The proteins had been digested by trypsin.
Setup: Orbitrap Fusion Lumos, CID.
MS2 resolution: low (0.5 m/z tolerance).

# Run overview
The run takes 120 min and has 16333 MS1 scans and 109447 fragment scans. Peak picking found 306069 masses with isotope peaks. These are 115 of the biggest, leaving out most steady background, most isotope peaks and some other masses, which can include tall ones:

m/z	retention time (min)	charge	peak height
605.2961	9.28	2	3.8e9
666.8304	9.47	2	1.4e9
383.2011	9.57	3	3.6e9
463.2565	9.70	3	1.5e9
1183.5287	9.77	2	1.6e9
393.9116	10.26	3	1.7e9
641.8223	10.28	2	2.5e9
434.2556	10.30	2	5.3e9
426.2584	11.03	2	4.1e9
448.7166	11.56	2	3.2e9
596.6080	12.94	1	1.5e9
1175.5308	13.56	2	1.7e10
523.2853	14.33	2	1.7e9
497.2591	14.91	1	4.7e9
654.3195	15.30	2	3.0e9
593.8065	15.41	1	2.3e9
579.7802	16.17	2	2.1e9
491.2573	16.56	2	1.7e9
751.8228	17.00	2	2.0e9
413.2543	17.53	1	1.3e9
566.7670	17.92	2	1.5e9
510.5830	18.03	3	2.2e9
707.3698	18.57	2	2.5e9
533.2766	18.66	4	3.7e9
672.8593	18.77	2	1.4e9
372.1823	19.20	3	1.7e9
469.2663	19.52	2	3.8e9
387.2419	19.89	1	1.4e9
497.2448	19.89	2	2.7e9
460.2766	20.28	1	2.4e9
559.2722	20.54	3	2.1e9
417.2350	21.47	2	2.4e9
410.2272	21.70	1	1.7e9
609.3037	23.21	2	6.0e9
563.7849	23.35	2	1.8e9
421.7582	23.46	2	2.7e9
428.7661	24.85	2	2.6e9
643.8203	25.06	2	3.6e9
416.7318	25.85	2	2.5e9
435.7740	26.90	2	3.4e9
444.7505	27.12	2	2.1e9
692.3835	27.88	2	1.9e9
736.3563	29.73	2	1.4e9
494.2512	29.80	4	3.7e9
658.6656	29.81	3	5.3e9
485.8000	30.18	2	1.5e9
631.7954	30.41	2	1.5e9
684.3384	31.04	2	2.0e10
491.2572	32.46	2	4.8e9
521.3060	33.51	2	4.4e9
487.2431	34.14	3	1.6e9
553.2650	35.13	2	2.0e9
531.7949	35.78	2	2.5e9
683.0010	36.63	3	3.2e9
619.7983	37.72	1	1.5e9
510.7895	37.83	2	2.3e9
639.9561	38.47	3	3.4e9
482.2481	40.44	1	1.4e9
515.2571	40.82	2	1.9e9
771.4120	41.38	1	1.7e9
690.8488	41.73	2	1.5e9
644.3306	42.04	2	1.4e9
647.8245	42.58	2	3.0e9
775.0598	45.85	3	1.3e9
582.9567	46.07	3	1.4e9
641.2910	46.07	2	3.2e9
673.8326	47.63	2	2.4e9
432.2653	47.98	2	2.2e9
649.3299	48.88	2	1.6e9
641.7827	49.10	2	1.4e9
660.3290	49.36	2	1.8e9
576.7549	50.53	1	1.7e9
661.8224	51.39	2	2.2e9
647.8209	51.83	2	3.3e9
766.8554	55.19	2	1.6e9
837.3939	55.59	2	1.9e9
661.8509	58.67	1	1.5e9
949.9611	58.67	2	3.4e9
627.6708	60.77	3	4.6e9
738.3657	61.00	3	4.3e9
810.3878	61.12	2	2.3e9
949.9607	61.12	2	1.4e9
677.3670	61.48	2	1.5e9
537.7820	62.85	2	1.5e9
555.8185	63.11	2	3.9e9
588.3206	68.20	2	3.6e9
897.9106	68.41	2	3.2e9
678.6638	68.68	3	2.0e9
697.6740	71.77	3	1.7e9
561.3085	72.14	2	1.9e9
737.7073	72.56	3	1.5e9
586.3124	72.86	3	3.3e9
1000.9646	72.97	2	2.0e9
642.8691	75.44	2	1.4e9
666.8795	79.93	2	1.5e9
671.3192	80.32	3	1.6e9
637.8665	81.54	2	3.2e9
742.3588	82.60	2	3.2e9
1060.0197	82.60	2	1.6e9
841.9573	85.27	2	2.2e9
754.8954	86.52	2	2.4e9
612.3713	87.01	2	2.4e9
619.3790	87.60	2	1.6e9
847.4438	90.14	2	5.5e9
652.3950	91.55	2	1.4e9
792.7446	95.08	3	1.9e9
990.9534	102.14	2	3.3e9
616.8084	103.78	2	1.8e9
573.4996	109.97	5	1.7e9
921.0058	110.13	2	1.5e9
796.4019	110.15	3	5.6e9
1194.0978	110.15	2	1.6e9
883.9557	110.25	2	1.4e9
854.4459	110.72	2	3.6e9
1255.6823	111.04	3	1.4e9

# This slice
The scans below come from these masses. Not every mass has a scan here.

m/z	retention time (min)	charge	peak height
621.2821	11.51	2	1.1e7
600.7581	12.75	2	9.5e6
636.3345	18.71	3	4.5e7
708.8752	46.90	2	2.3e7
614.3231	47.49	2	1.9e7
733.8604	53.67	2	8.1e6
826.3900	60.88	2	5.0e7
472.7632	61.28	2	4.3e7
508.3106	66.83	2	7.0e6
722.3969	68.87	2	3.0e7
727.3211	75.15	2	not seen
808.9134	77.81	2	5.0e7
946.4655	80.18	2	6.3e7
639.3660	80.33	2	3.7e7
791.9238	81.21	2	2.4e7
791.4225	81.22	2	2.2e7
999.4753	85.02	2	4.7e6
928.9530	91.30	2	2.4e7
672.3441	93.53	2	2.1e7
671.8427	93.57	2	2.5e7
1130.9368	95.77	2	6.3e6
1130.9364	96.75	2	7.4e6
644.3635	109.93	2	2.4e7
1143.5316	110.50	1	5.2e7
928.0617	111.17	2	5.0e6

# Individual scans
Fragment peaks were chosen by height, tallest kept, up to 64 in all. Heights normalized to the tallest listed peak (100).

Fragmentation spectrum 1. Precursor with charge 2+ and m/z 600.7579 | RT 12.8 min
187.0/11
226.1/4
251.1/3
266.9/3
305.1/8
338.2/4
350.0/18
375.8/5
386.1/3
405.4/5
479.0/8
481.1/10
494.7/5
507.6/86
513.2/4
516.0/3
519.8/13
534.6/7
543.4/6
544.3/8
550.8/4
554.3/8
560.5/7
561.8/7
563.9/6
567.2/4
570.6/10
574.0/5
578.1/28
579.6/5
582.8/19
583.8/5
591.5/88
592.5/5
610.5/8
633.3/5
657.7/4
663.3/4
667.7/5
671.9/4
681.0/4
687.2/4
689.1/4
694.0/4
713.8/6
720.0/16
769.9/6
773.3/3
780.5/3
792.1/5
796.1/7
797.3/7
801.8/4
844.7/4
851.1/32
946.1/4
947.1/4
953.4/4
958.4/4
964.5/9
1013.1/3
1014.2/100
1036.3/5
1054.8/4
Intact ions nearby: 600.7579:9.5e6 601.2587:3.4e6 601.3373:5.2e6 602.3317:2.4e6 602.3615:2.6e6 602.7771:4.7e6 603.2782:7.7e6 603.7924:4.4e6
Ion assignments: 187.0 is b2 | 350.0 is b3 | 481.1 is b4 | 507.6 is y8²⁺ | 519.8 is y4 | 591.5 is prec-H2O²⁺ | 720.0 is y6 | 796.1 is b7 | 851.1 is y7 | 1014.2 is y8 | 1036.3 is b9-H2O
Candidates, best first: {"SVYMEADEEK": 0.99}

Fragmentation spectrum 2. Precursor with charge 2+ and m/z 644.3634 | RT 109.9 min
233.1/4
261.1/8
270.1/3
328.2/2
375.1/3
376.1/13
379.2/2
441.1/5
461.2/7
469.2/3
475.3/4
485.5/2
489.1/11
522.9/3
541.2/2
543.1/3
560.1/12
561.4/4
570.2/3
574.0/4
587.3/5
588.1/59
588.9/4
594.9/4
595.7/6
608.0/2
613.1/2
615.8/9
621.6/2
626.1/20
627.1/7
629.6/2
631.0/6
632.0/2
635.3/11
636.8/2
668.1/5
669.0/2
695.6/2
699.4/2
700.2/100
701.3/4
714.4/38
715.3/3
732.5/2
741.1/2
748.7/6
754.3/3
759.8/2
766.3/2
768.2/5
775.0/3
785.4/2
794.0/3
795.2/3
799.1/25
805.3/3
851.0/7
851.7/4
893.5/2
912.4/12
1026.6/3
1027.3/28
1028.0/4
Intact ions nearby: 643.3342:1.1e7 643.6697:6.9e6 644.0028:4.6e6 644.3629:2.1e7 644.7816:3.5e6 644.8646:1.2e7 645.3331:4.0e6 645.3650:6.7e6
Ion assignments: 233.1 is a2 | 261.1 is b2 | 375.1 is y3 | 376.1 is b3 | 461.2 is a4 | 489.1 is b4 | 560.1 is a5 | 570.2 is b5-H2O | 588.1 is b5 | 635.3 is prec-H2O²⁺ | 700.2 is y6 | 701.3 is y6 isotope | 799.1 is y7 | 912.4 is y8 | 1026.6 is b9 | 1027.3 is y9
Candidates, best first: {"LFDLVPEVLDK": 0.85}

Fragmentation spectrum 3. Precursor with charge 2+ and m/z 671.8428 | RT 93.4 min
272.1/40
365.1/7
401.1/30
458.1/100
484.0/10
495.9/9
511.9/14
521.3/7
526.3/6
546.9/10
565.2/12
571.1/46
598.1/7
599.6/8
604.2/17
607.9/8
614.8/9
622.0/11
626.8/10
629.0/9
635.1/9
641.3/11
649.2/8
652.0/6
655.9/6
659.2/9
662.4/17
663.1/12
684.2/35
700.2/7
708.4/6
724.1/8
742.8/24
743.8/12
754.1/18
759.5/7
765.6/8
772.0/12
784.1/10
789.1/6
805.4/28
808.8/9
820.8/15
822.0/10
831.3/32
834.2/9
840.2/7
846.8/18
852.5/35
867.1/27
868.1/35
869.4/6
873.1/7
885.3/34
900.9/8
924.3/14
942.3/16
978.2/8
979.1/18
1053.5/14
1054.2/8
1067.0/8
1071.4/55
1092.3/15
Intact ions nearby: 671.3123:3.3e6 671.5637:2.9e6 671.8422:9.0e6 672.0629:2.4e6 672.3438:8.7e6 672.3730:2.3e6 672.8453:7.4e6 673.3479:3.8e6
Ion assignments: 272.1 is y2 | 365.1 is b3 | 401.1 is y3 | 458.1 is y4 | 484.0 is a4 | 511.9 is b4 | 546.9 is y9²⁺ | 571.1 is y5 | 659.2 is b5 | 684.2 is y6 | 754.1 is b6-H2O | 831.3 is y7 | 885.3 is b7 | 924.3 is b8-H2O | 942.3 is b8 | 1054.2 is b9-NH3 | 1071.4 is b9 | 1092.3 is y9
Candidates, best first: {"SYNFFLLGEPR": 0.99}

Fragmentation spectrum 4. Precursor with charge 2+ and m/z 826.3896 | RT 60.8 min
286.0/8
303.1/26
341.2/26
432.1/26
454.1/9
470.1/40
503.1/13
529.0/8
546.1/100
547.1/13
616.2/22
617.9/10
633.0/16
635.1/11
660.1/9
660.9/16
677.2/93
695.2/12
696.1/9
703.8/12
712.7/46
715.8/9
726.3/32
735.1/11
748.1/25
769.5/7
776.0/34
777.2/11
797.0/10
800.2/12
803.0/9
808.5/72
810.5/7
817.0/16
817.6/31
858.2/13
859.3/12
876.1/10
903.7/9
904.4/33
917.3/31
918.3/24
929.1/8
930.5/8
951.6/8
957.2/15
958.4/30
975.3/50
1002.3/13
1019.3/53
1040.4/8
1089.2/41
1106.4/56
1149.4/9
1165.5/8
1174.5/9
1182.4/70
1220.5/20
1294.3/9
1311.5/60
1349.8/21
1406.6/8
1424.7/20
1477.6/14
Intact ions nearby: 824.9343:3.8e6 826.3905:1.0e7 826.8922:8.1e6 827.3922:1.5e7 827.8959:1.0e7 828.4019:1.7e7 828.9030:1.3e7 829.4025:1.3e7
Ion assignments: 286.0 is y2-NH3 | 303.1 is y2 | 341.2 is b3 | 432.1 is y3 | 470.1 is b4 | 529.0 is y4-NH3 | 546.1 is y4 | 547.1 is y4 isotope | 616.2 is b5-NH3 | 660.1 is y5-NH3 | 677.2 is y5 | 712.7 is y11²⁺ | 748.1 is b6 | 769.5 is y12²⁺ | 817.6 is prec-H2O²⁺ | 858.2 is b7-H2O | 904.4 is y7 | 958.4 is b8-NH3 | 975.3 is b8 | 1002.3 is y8-NH3 | 1019.3 is y8 | 1106.4 is b9 | 1165.5 is y9-NH3 | 1182.4 is y9 | 1220.5 is b10 | 1311.5 is y10 | 1406.6 is y11-H2O | 1477.6 is b12
Candidates, best first: {"NLLEYDQVMNEQR": 0.99}

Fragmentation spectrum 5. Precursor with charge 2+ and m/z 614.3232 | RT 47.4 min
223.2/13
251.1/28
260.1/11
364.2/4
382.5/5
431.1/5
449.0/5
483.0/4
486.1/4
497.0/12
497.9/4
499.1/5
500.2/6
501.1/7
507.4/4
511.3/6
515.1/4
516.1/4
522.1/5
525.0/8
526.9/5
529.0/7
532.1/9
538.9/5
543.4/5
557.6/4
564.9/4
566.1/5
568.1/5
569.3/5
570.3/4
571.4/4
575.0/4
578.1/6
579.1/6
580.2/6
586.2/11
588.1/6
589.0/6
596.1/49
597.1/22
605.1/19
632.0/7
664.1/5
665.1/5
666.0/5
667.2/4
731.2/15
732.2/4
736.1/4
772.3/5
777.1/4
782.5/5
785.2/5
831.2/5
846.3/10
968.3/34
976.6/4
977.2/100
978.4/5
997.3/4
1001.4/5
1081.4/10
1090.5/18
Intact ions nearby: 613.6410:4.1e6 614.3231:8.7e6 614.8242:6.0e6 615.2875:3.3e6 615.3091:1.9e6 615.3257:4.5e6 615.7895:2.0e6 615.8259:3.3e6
Ion assignments: 223.2 is a2 | 251.1 is b2 | 260.1 is y2 | 364.2 is b3-H2O | 497.0 is b4 | 497.9 is b4 isotope | 532.1 is b10-H2O²⁺ | 578.1 is b5-H2O | 596.1 is b5 | 597.1 is b5 isotope | 605.1 is prec-H2O²⁺ | 731.2 is y7 | 732.2 is y7 isotope | 846.3 is y8 | 968.3 is b9 | 977.2 is y9 | 978.4 is y9 isotope | 1081.4 is b10 | 1090.5 is y10
Candidates, best first: {"HIMDVSVADLK": 0.99}

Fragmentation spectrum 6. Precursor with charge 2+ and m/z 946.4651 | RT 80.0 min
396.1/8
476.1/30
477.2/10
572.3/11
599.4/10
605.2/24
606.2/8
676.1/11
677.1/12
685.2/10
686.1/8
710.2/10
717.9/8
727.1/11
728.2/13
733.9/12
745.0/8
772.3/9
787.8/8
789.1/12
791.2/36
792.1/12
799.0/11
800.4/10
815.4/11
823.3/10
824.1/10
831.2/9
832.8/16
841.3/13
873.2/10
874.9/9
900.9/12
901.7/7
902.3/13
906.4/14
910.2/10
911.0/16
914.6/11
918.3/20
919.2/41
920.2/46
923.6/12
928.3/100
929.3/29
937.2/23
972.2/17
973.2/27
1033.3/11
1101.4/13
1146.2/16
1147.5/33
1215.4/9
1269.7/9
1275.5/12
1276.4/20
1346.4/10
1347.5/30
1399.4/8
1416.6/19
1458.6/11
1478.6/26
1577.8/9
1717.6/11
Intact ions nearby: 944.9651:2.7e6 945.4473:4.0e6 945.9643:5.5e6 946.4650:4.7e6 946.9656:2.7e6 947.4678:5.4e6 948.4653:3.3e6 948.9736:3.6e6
Ion assignments: none made
Candidates, best first: unknown

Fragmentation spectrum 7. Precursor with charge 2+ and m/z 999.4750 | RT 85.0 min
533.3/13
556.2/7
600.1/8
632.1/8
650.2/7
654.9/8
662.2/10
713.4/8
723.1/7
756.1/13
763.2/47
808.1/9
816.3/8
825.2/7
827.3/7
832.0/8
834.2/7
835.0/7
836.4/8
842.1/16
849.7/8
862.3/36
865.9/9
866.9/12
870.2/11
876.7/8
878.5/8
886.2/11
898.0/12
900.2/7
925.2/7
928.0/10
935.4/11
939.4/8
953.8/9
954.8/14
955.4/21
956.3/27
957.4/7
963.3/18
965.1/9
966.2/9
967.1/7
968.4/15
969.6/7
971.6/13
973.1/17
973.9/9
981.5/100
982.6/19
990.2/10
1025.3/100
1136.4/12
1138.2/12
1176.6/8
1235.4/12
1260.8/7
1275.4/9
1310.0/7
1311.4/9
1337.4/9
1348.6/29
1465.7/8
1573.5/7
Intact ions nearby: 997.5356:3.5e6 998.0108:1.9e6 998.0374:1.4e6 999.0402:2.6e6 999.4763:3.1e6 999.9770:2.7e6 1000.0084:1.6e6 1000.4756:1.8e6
Ion assignments: 533.3 is y5 | 632.1 is b5-H2O | 650.2 is b5 | 662.2 is y6 | 763.2 is y7 | 862.3 is y8 | 870.2 is y15²⁺ | 956.3 is b8-NH3 | 957.4 is b8-NH3 isotope | 990.2 is prec-H2O²⁺ | 1025.3 is y9 | 1136.4 is b9 | 1235.4 is b10 | 1348.6 is y12
Candidates, best first: {"EEYNNPLIYVTEN[+0.9840]GVSR": 0.95}

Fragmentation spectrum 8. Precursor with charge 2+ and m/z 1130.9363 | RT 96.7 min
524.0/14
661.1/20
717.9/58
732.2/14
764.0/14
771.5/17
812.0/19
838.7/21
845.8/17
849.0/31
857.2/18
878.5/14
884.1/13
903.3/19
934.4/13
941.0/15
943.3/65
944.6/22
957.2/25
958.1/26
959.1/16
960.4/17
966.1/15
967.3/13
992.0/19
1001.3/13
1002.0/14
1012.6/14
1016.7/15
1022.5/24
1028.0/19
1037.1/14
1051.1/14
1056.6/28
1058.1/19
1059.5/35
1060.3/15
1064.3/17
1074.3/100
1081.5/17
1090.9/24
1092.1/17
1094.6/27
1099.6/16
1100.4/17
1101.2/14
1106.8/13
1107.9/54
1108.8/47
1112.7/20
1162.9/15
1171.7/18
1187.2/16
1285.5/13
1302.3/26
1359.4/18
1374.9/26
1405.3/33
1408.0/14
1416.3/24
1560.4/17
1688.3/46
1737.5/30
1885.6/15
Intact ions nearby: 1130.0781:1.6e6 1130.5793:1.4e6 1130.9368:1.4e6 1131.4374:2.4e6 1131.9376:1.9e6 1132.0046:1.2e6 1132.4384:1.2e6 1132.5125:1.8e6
Ion assignments: 524.0 is y4 | 661.1 is y5 | 717.9 is y6 | 849.0 is y7 | 884.1 is b7-H2O | 941.0 is b8-H2O | 943.3 is y16²⁺ | 1016.7 is y17²⁺ | 1074.3 is y9 | 1187.2 is b9 | 1302.3 is y10 | 1359.4 is y11 | 1416.3 is y12 | 1560.4 is y14 | 1737.5 is b14 | 1885.6 is y16
Candidates, best first: {"C[+125.0477]FPC[+125.0477]GSGGC[+125.0477]PQMGHYADR": 0.99}

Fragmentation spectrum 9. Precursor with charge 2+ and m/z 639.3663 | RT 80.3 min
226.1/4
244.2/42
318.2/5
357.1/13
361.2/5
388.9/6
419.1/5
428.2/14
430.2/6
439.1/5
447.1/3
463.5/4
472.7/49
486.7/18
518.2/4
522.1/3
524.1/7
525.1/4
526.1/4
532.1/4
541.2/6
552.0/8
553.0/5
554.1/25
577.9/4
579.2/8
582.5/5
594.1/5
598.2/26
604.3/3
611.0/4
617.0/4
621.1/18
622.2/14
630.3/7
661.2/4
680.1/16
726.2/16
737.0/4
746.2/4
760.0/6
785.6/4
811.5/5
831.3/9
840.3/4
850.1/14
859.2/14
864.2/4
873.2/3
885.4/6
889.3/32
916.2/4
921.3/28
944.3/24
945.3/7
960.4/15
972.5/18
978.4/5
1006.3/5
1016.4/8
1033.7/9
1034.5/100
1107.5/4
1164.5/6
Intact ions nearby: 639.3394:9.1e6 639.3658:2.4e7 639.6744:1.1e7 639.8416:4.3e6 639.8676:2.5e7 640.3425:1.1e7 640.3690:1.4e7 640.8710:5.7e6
Ion assignments: 244.2 is y2 | 357.1 is y3 | 361.2 is a4 | 388.9 is b4 | 428.2 is y4 | 541.2 is y5 | 552.0 is b5 | 554.1 is y10²⁺ | 598.2 is y6 | 630.3 is prec-H2O²⁺ | 680.1 is b6 | 726.2 is y7 | 850.1 is b8 | 889.3 is y8 | 921.3 is b9 | 960.4 is y9 | 1016.4 is b10-H2O | 1034.5 is b10 | 1107.5 is y10 | 1164.5 is y11
Candidates, best first: {"IGFAYQGIAIPK": 0.99}

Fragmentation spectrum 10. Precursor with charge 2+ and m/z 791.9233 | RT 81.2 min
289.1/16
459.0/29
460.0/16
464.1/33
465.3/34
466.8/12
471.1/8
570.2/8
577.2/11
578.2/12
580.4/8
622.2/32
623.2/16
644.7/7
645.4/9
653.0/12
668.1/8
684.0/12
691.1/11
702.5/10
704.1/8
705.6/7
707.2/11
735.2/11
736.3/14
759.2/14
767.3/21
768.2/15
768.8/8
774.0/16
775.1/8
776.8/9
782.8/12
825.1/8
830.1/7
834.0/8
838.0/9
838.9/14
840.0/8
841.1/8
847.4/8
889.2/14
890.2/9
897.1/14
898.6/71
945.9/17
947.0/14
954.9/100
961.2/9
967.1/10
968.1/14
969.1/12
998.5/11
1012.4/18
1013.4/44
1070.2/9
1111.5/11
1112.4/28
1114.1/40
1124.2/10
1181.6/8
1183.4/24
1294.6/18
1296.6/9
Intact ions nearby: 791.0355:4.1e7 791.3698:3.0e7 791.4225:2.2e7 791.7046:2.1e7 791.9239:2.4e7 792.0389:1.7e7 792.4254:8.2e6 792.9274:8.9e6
Ion assignments: 289.1 is y3 | 459.0 is y5 | 471.1 is b5 | 570.2 is b6 | 622.2 is y6 | 623.2 is y6 isotope | 668.1 is b7-NH3 | 735.2 is y7 | 782.8 is prec-H2O²⁺ | 830.1 is b8-H2O | 898.6 is y8 | 961.2 is b9 | 1013.4 is y9 | 1112.4 is y10 | 1181.6 is b11 | 1183.4 is y11 | 1294.6 is b12 | 1296.6 is y12
Candidates, best first: {"SQALAVN[+0.9840]YIYGLGGR": 0.75, "SQALAVNYIYGLGGR as its M+1 isotope": 0.15}

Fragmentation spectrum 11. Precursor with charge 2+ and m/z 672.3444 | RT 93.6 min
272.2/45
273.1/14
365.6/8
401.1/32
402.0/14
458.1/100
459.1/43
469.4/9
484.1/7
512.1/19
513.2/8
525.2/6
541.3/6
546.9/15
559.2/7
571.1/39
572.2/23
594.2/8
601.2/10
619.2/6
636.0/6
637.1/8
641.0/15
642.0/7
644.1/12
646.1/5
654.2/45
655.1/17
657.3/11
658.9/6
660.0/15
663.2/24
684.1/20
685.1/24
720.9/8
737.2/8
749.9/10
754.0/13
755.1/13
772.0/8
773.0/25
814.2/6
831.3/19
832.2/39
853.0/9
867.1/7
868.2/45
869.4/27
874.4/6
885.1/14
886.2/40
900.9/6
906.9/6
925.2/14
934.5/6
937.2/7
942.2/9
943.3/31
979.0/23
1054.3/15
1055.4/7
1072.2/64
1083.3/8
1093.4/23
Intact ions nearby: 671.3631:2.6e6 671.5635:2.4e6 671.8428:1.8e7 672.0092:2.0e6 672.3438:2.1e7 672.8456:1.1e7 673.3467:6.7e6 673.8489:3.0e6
Ion assignments: 272.2 is y2 | 401.1 is y3 | 458.1 is y4 | 459.1 is y4 isotope | 484.1 is a4 | 512.1 is b4 | 513.2 is b4 isotope | 546.9 is y9²⁺ | 571.1 is y5 | 641.0 is b5-H2O | 684.1 is y6 | 755.1 is b6-NH3 | 772.0 is b6 | 814.2 is y7-NH3 | 831.3 is y7 | 867.1 is b7-H2O | 925.2 is b8-NH3 | 942.2 is b8 | 1054.3 is b9-NH3 | 1055.4 is b9-NH3 isotope
Candidates, best first: {"SYNFFLLGEPR as its M+1 isotope": 0.98}

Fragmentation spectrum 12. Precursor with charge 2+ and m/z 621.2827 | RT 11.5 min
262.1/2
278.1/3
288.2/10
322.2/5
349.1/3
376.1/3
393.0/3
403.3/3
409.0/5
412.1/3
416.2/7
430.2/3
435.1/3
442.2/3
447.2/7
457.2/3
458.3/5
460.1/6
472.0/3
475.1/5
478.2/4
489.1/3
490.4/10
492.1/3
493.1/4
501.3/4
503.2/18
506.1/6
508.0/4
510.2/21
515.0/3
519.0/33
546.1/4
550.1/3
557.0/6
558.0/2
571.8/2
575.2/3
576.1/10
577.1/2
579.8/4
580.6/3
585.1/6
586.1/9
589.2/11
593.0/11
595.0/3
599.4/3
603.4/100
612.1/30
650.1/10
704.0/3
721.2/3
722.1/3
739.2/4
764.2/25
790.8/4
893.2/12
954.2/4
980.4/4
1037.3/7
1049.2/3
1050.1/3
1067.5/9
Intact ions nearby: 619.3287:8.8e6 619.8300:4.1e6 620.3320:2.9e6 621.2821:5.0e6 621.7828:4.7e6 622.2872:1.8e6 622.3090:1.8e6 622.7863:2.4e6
Ion assignments: 262.1 is b3 | 288.2 is y2 | 349.1 is b4 | 416.2 is y3 | 460.1 is b5-H2O | 478.2 is b5 | 490.4 is y8²⁺ | 503.2 is y4 | 510.2 is y9-H2O²⁺ | 519.0 is y9²⁺ | 575.2 is b6-NH3 | 593.0 is y10²⁺ | 612.1 is prec-H2O²⁺ | 650.1 is y5 | 721.2 is b7-H2O | 722.1 is b7-NH3 | 739.2 is b7 | 764.2 is y6 | 893.2 is y7 | 954.2 is b9 | 980.4 is y8 | 1037.3 is y9 | 1067.5 is b10
Candidates, best first: {"GFGSENM[+15.9949]SQIR": 0.99}

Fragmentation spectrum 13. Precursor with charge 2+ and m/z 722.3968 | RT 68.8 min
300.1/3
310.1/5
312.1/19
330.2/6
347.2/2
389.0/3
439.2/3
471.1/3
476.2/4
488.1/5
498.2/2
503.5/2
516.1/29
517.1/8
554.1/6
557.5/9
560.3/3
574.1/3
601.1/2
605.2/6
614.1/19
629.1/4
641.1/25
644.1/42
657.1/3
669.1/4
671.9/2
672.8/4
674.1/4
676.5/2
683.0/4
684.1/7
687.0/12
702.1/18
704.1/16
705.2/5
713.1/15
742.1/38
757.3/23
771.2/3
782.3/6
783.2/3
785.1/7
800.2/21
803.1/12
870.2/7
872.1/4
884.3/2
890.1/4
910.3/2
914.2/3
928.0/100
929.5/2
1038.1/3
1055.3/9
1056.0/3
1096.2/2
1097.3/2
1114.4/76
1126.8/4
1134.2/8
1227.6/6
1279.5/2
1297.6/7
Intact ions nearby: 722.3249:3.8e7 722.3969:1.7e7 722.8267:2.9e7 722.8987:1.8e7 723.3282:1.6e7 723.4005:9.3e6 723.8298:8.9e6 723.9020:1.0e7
Ion assignments: 347.2 is y3 | 389.0 is b4 | 476.2 is y4 | 574.1 is b6 | 629.1 is y12²⁺ | 644.1 is y6 | 669.1 is b7-H2O | 687.0 is b7 | 713.1 is prec-H2O²⁺ | 757.3 is y7 | 782.3 is b8-H2O | 800.2 is b8 | 870.2 is y8 | 910.3 is y9-NH3 | 1055.3 is y10 | 1279.5 is b13-H2O | 1297.6 is b13
Candidates, best first: {"VSMAQGLLPAEVTK": 0.99}

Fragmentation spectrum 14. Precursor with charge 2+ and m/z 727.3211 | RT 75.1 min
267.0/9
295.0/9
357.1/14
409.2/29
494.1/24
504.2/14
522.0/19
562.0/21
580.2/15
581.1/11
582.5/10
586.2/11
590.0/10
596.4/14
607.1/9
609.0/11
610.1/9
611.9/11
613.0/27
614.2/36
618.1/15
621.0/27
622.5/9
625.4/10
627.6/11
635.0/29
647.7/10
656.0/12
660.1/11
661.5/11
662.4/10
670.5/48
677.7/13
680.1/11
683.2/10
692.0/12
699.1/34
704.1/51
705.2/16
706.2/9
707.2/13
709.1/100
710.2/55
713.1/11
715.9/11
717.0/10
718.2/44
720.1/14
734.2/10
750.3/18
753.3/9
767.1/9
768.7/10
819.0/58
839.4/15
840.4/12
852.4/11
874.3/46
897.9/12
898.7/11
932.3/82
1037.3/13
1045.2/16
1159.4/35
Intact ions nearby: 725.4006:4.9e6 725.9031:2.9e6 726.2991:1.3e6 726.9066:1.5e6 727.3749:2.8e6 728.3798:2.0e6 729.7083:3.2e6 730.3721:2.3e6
Ion assignments: 295.0 is b2 | 494.1 is a4 | 522.0 is b4 | 580.2 is y9²⁺ | 618.1 is b5-NH3 | 635.0 is b5 | 718.2 is prec-H2O²⁺ | 720.1 is y5 | 734.2 is b6 | 819.0 is y6 | 932.3 is y7 | 1045.2 is y8 | 1159.4 is y9
Candidates, best first: {"MYNILVC[+125.0477]DDDK": 0.85}

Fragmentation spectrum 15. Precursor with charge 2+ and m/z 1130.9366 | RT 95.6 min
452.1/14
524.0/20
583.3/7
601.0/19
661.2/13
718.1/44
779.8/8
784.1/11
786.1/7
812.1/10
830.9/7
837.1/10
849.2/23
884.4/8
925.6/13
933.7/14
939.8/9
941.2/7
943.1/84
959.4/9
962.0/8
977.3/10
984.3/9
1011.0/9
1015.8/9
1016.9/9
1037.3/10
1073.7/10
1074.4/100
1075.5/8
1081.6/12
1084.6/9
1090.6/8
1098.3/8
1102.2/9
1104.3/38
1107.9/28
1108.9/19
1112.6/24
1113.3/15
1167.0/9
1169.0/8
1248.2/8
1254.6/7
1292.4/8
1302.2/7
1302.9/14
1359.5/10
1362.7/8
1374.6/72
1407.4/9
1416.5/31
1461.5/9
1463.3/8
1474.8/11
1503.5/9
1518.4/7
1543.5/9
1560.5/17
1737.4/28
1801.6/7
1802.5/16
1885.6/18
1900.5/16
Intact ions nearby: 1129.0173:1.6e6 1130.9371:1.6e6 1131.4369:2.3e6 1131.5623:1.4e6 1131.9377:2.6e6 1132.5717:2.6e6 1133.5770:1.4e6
The same precursor as scan 8. Shared peaks include scan 8's y7, y9, y11, y12, y14, y16, y16²⁺ and y17²⁺.
Ion assignments: 524.0 is y4 | 661.2 is y5 | 718.1 is y6 | 849.2 is y7 | 941.2 is b8-H2O | 943.1 is y16²⁺ | 959.4 is y8-H2O or b8 | 977.3 is y8 | 1016.9 is y17²⁺ | 1074.4 is y9 | 1075.5 is y9 isotope | 1359.5 is y11 | 1416.5 is y12 | 1503.5 is y13 | 1543.5 is b12 or y14-NH3 | 1560.5 is y14 | 1737.4 is b14 | 1885.6 is y16 | 1900.5 is b15
Candidates, best first: {"C[+125.0477]FPC[+125.0477]GSGGC[+125.0477]PQMGHYADR": 0.99}

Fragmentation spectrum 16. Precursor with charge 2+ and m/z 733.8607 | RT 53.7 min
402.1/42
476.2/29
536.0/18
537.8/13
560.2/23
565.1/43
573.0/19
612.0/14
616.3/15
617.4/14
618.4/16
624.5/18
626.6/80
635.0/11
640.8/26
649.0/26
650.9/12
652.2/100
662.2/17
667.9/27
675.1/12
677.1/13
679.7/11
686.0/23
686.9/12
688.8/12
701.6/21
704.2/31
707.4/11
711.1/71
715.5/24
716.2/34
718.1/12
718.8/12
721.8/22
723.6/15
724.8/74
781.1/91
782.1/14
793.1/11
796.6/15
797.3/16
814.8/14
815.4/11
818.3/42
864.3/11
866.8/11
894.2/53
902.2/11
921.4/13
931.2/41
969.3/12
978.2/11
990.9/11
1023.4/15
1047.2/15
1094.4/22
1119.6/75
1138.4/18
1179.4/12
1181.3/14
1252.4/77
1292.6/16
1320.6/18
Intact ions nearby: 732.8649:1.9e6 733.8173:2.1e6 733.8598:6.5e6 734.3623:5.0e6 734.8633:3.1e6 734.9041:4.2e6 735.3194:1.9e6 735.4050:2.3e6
Ion assignments: 402.1 is y3 | 565.1 is y4 | 573.0 is b5 | 626.6 is y10²⁺ | 652.2 is y5 | 686.0 is b6 | 686.9 is b6 isotope | 724.8 is prec-H2O²⁺ | 781.1 is y6 | 782.1 is y6 isotope | 797.3 is b7-H2O | 894.2 is y7 | 902.2 is b8 | 1023.4 is y8 | 1047.2 is b9-H2O | 1138.4 is y9 | 1179.4 is b10 | 1252.4 is y10 | 1292.6 is b11
Candidates, best first: {"TINDELESYNLR": 0.99}

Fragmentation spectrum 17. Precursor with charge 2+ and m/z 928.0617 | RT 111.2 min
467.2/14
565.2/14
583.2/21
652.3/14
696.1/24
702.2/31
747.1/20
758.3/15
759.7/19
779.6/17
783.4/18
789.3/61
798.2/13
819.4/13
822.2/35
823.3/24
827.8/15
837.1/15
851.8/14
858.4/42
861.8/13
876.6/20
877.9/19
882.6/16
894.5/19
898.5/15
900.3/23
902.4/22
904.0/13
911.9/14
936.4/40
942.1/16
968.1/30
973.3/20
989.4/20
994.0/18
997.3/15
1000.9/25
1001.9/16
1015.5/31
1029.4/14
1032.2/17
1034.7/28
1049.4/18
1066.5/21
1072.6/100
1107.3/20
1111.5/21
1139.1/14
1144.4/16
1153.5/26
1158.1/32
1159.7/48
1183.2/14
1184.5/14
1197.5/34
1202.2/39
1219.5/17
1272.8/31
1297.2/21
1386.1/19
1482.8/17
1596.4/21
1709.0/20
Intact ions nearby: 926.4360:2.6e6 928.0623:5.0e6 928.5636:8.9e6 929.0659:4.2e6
Ion assignments: 565.2 is b6-H2O | 583.2 is b6 | 696.1 is b7 | 702.2 is y6 | 783.4 is b8 | 789.3 is y7 | 822.2 is b9-H2O | 902.4 is y8 | 1015.5 is y9 | 1066.5 is b11 | 1072.6 is y10 | 1153.5 is b12 | 1159.7 is y11 | 1272.8 is y12 | 1482.8 is b15 | 1709.0 is b17 or y17-NH3
Candidates, best first: {"EVAGLLLSGLISDTLLLK": 0.99}

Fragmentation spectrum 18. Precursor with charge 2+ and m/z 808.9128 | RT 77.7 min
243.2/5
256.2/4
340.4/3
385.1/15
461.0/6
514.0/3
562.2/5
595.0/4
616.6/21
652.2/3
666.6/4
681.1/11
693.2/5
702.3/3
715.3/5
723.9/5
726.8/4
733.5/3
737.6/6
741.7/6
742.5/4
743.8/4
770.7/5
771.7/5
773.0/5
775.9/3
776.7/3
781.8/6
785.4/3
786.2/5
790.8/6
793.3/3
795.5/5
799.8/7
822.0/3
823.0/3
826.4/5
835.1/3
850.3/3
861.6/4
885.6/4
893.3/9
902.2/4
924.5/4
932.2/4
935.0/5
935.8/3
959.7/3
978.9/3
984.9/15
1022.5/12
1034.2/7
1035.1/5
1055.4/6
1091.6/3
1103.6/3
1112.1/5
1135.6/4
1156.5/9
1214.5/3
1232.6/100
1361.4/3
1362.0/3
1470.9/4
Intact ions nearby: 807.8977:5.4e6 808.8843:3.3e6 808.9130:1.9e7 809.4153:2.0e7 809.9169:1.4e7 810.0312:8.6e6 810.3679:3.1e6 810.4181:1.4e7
Ion assignments: 256.2 is b3 | 385.1 is b4 | 461.0 is y4 | 562.2 is y5 | 616.6 is y11²⁺ | 681.1 is y12²⁺ | 693.2 is y6 | 799.8 is prec-H2O²⁺ | 893.3 is y8 | 924.5 is b9 | 1022.5 is y9 | 1055.4 is b10 | 1135.6 is y10 | 1156.5 is b11 | 1214.5 is y11-H2O | 1232.6 is y11
Candidates, best first: {"AALEPIEAEMTSLNK": 0.99}

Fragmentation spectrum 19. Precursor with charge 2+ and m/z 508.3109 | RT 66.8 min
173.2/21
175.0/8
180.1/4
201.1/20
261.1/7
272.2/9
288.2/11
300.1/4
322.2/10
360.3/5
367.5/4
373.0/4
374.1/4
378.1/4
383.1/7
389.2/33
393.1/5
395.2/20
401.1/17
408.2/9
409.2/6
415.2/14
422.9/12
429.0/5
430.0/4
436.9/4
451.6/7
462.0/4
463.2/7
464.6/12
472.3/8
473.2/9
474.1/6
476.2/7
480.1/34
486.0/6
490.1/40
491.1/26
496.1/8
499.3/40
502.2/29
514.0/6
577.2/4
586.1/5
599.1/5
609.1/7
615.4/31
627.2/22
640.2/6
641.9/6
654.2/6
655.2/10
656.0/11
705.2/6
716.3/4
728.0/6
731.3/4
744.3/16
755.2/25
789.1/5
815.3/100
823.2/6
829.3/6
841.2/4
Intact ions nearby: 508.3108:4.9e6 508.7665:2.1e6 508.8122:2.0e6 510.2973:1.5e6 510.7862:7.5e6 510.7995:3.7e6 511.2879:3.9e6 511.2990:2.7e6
Ion assignments: 173.2 is a2 | 175.0 is y1 | 201.1 is b2 | 272.2 is b3 | 288.2 is y2 | 383.1 is b4-H2O | 389.2 is y3 | 401.1 is b4 | 408.2 is y7²⁺ | 496.1 is b5-H2O | 499.3 is prec-H2O²⁺ | 502.2 is y4 | 615.4 is y5 | 627.2 is b6 | 744.3 is y6 | 815.3 is y7
Candidates, best first: {"SIAEIITIR": 0.99}

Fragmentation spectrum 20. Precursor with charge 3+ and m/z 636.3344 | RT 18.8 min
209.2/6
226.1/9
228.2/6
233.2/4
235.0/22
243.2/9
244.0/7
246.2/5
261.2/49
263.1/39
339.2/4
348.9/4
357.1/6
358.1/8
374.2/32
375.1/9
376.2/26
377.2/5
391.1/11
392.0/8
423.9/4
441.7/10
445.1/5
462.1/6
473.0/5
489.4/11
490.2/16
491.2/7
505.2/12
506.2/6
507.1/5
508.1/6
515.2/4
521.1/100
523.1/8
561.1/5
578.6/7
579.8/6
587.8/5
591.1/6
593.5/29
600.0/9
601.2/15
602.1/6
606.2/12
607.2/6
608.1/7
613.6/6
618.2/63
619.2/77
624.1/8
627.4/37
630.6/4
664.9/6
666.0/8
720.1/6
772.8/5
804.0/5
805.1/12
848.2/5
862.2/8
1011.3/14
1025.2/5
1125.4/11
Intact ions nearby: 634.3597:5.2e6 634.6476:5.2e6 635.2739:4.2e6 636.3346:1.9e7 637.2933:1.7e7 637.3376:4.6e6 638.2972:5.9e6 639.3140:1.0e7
Ion assignments: 226.1 is b3 | 374.2 is y3 | 375.1 is y3 isotope | 441.7 is b9²⁺ | 505.2 is a6 or y9-NH3²⁺ | 862.2 is y8
Candidates, best first: {"GAPHAVIHVYNSTSVAQR": 0.90}

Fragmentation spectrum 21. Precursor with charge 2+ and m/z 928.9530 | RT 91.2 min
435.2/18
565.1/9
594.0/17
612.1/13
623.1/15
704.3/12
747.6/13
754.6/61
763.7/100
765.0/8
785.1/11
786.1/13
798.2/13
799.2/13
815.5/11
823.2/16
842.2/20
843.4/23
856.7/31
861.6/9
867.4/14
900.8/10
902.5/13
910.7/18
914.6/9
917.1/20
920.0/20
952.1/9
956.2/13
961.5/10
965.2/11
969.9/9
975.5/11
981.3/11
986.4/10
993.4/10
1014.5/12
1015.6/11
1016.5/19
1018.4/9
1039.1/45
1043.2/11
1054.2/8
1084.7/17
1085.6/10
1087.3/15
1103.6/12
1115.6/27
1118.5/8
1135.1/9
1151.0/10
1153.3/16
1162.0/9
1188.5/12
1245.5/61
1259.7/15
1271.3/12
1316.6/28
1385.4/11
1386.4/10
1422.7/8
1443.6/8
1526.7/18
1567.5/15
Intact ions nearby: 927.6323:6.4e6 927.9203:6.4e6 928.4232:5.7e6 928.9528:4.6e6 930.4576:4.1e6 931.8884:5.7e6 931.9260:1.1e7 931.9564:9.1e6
Ion assignments: 435.2 is y3 | 763.7 is y14²⁺ | 856.7 is y15²⁺ | 920.0 is prec-H2O²⁺ | 1016.5 is y8 | 1103.6 is b11 | 1188.5 is y10 | 1245.5 is y11 | 1316.6 is y12 | 1422.7 is b14 | 1526.7 is y14
Candidates, best first: {"GSWPIAGTAVYMTSYPR": 0.99}

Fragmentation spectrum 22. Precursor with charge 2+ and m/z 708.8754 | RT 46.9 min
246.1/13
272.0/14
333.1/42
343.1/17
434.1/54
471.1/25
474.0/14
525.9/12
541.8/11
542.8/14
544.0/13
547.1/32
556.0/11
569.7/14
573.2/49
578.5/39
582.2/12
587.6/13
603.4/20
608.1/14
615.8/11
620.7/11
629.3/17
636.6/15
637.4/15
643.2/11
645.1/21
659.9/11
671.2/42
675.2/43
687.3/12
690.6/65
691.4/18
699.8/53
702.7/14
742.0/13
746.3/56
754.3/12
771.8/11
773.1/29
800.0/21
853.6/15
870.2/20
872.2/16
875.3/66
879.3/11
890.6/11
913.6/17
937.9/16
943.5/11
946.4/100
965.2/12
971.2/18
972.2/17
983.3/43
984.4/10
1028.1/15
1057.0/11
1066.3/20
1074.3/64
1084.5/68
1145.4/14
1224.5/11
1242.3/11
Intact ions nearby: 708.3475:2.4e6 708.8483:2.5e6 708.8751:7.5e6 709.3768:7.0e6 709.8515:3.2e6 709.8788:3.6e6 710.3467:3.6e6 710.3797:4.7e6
Ion assignments: 246.1 is y2 | 272.0 is b3 | 333.1 is y3 | 343.1 is b4 | 434.1 is y4 | 471.1 is b5 | 547.1 is y5 | 573.2 is y11²⁺ | 671.2 is b7 | 675.2 is y6 | 699.8 is prec-H2O²⁺ | 746.3 is y7 | 870.2 is b9 | 875.3 is y8 | 946.4 is y9 | 983.3 is b10 | 984.4 is b10 isotope | 1074.3 is y10 | 1084.5 is b11 | 1145.4 is y11 | 1224.5 is b13-H2O
Candidates, best first: {"ASLAQAEAQLTSAR": 0.99}

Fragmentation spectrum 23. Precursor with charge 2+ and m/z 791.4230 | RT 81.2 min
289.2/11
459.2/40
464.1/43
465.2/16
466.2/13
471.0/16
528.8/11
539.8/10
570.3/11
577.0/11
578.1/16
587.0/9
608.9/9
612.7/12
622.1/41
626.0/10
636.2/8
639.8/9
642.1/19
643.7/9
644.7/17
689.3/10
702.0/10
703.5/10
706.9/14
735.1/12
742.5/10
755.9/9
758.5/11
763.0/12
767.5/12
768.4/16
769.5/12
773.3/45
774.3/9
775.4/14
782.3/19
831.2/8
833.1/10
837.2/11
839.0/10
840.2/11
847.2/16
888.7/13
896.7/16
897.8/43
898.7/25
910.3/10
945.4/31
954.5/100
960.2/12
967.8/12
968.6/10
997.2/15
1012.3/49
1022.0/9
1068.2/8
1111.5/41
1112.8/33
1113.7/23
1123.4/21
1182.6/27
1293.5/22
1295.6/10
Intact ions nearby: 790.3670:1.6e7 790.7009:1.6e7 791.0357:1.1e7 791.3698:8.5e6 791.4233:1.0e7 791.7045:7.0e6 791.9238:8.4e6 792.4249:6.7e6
Ion assignments: 289.2 is y3 | 459.2 is y5 | 471.0 is b5 | 570.3 is b6 | 622.1 is y6 | 735.1 is y7 | 782.3 is prec-H2O²⁺ | 847.2 is b8 | 960.2 is b9 | 1012.3 is y9 | 1111.5 is y10 | 1123.4 is b10 | 1182.6 is y11 | 1293.5 is b12 | 1295.6 is y12
Candidates, best first: {"SQALAVNYIYGLGGR": 0.99}

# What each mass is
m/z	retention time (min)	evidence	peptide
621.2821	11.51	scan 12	GFGSENM[+15.9949]SQIR
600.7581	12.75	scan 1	SVYMEADEEK
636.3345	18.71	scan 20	GAPHAVIHVYNSTSVAQR
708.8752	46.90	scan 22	ASLAQAEAQLTSAR
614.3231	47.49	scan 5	HIMDVSVADLK
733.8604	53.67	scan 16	TINDELESYNLR
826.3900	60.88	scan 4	NLLEYDQVMNEQR
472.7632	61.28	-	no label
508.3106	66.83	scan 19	SIAEIITIR
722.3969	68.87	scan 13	VSMAQGLLPAEVTK
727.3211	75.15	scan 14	MYNILVC[+125.0477]DDDK
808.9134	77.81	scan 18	AALEPIEAEMTSLNK
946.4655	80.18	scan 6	no label
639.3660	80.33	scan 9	IGFAYQGIAIPK
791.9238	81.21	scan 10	SQALAVN[+0.9840]YIYGLGGR (uncertain)
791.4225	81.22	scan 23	SQALAVNYIYGLGGR
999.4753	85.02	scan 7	EEYNNPLIYVTEN[+0.9840]GVSR
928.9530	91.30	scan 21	GSWPIAGTAVYMTSYPR
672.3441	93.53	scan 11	SYNFFLLGEPR as its M+1 isotope
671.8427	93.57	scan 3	SYNFFLLGEPR
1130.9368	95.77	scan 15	C[+125.0477]FPC[+125.0477]GSGGC[+125.0477]PQMGHYADR
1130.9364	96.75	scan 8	C[+125.0477]FPC[+125.0477]GSGGC[+125.0477]PQMGHYADR
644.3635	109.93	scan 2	LFDLVPEVLDK
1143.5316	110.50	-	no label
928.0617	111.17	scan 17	EVAGLLLSGLISDTLLLK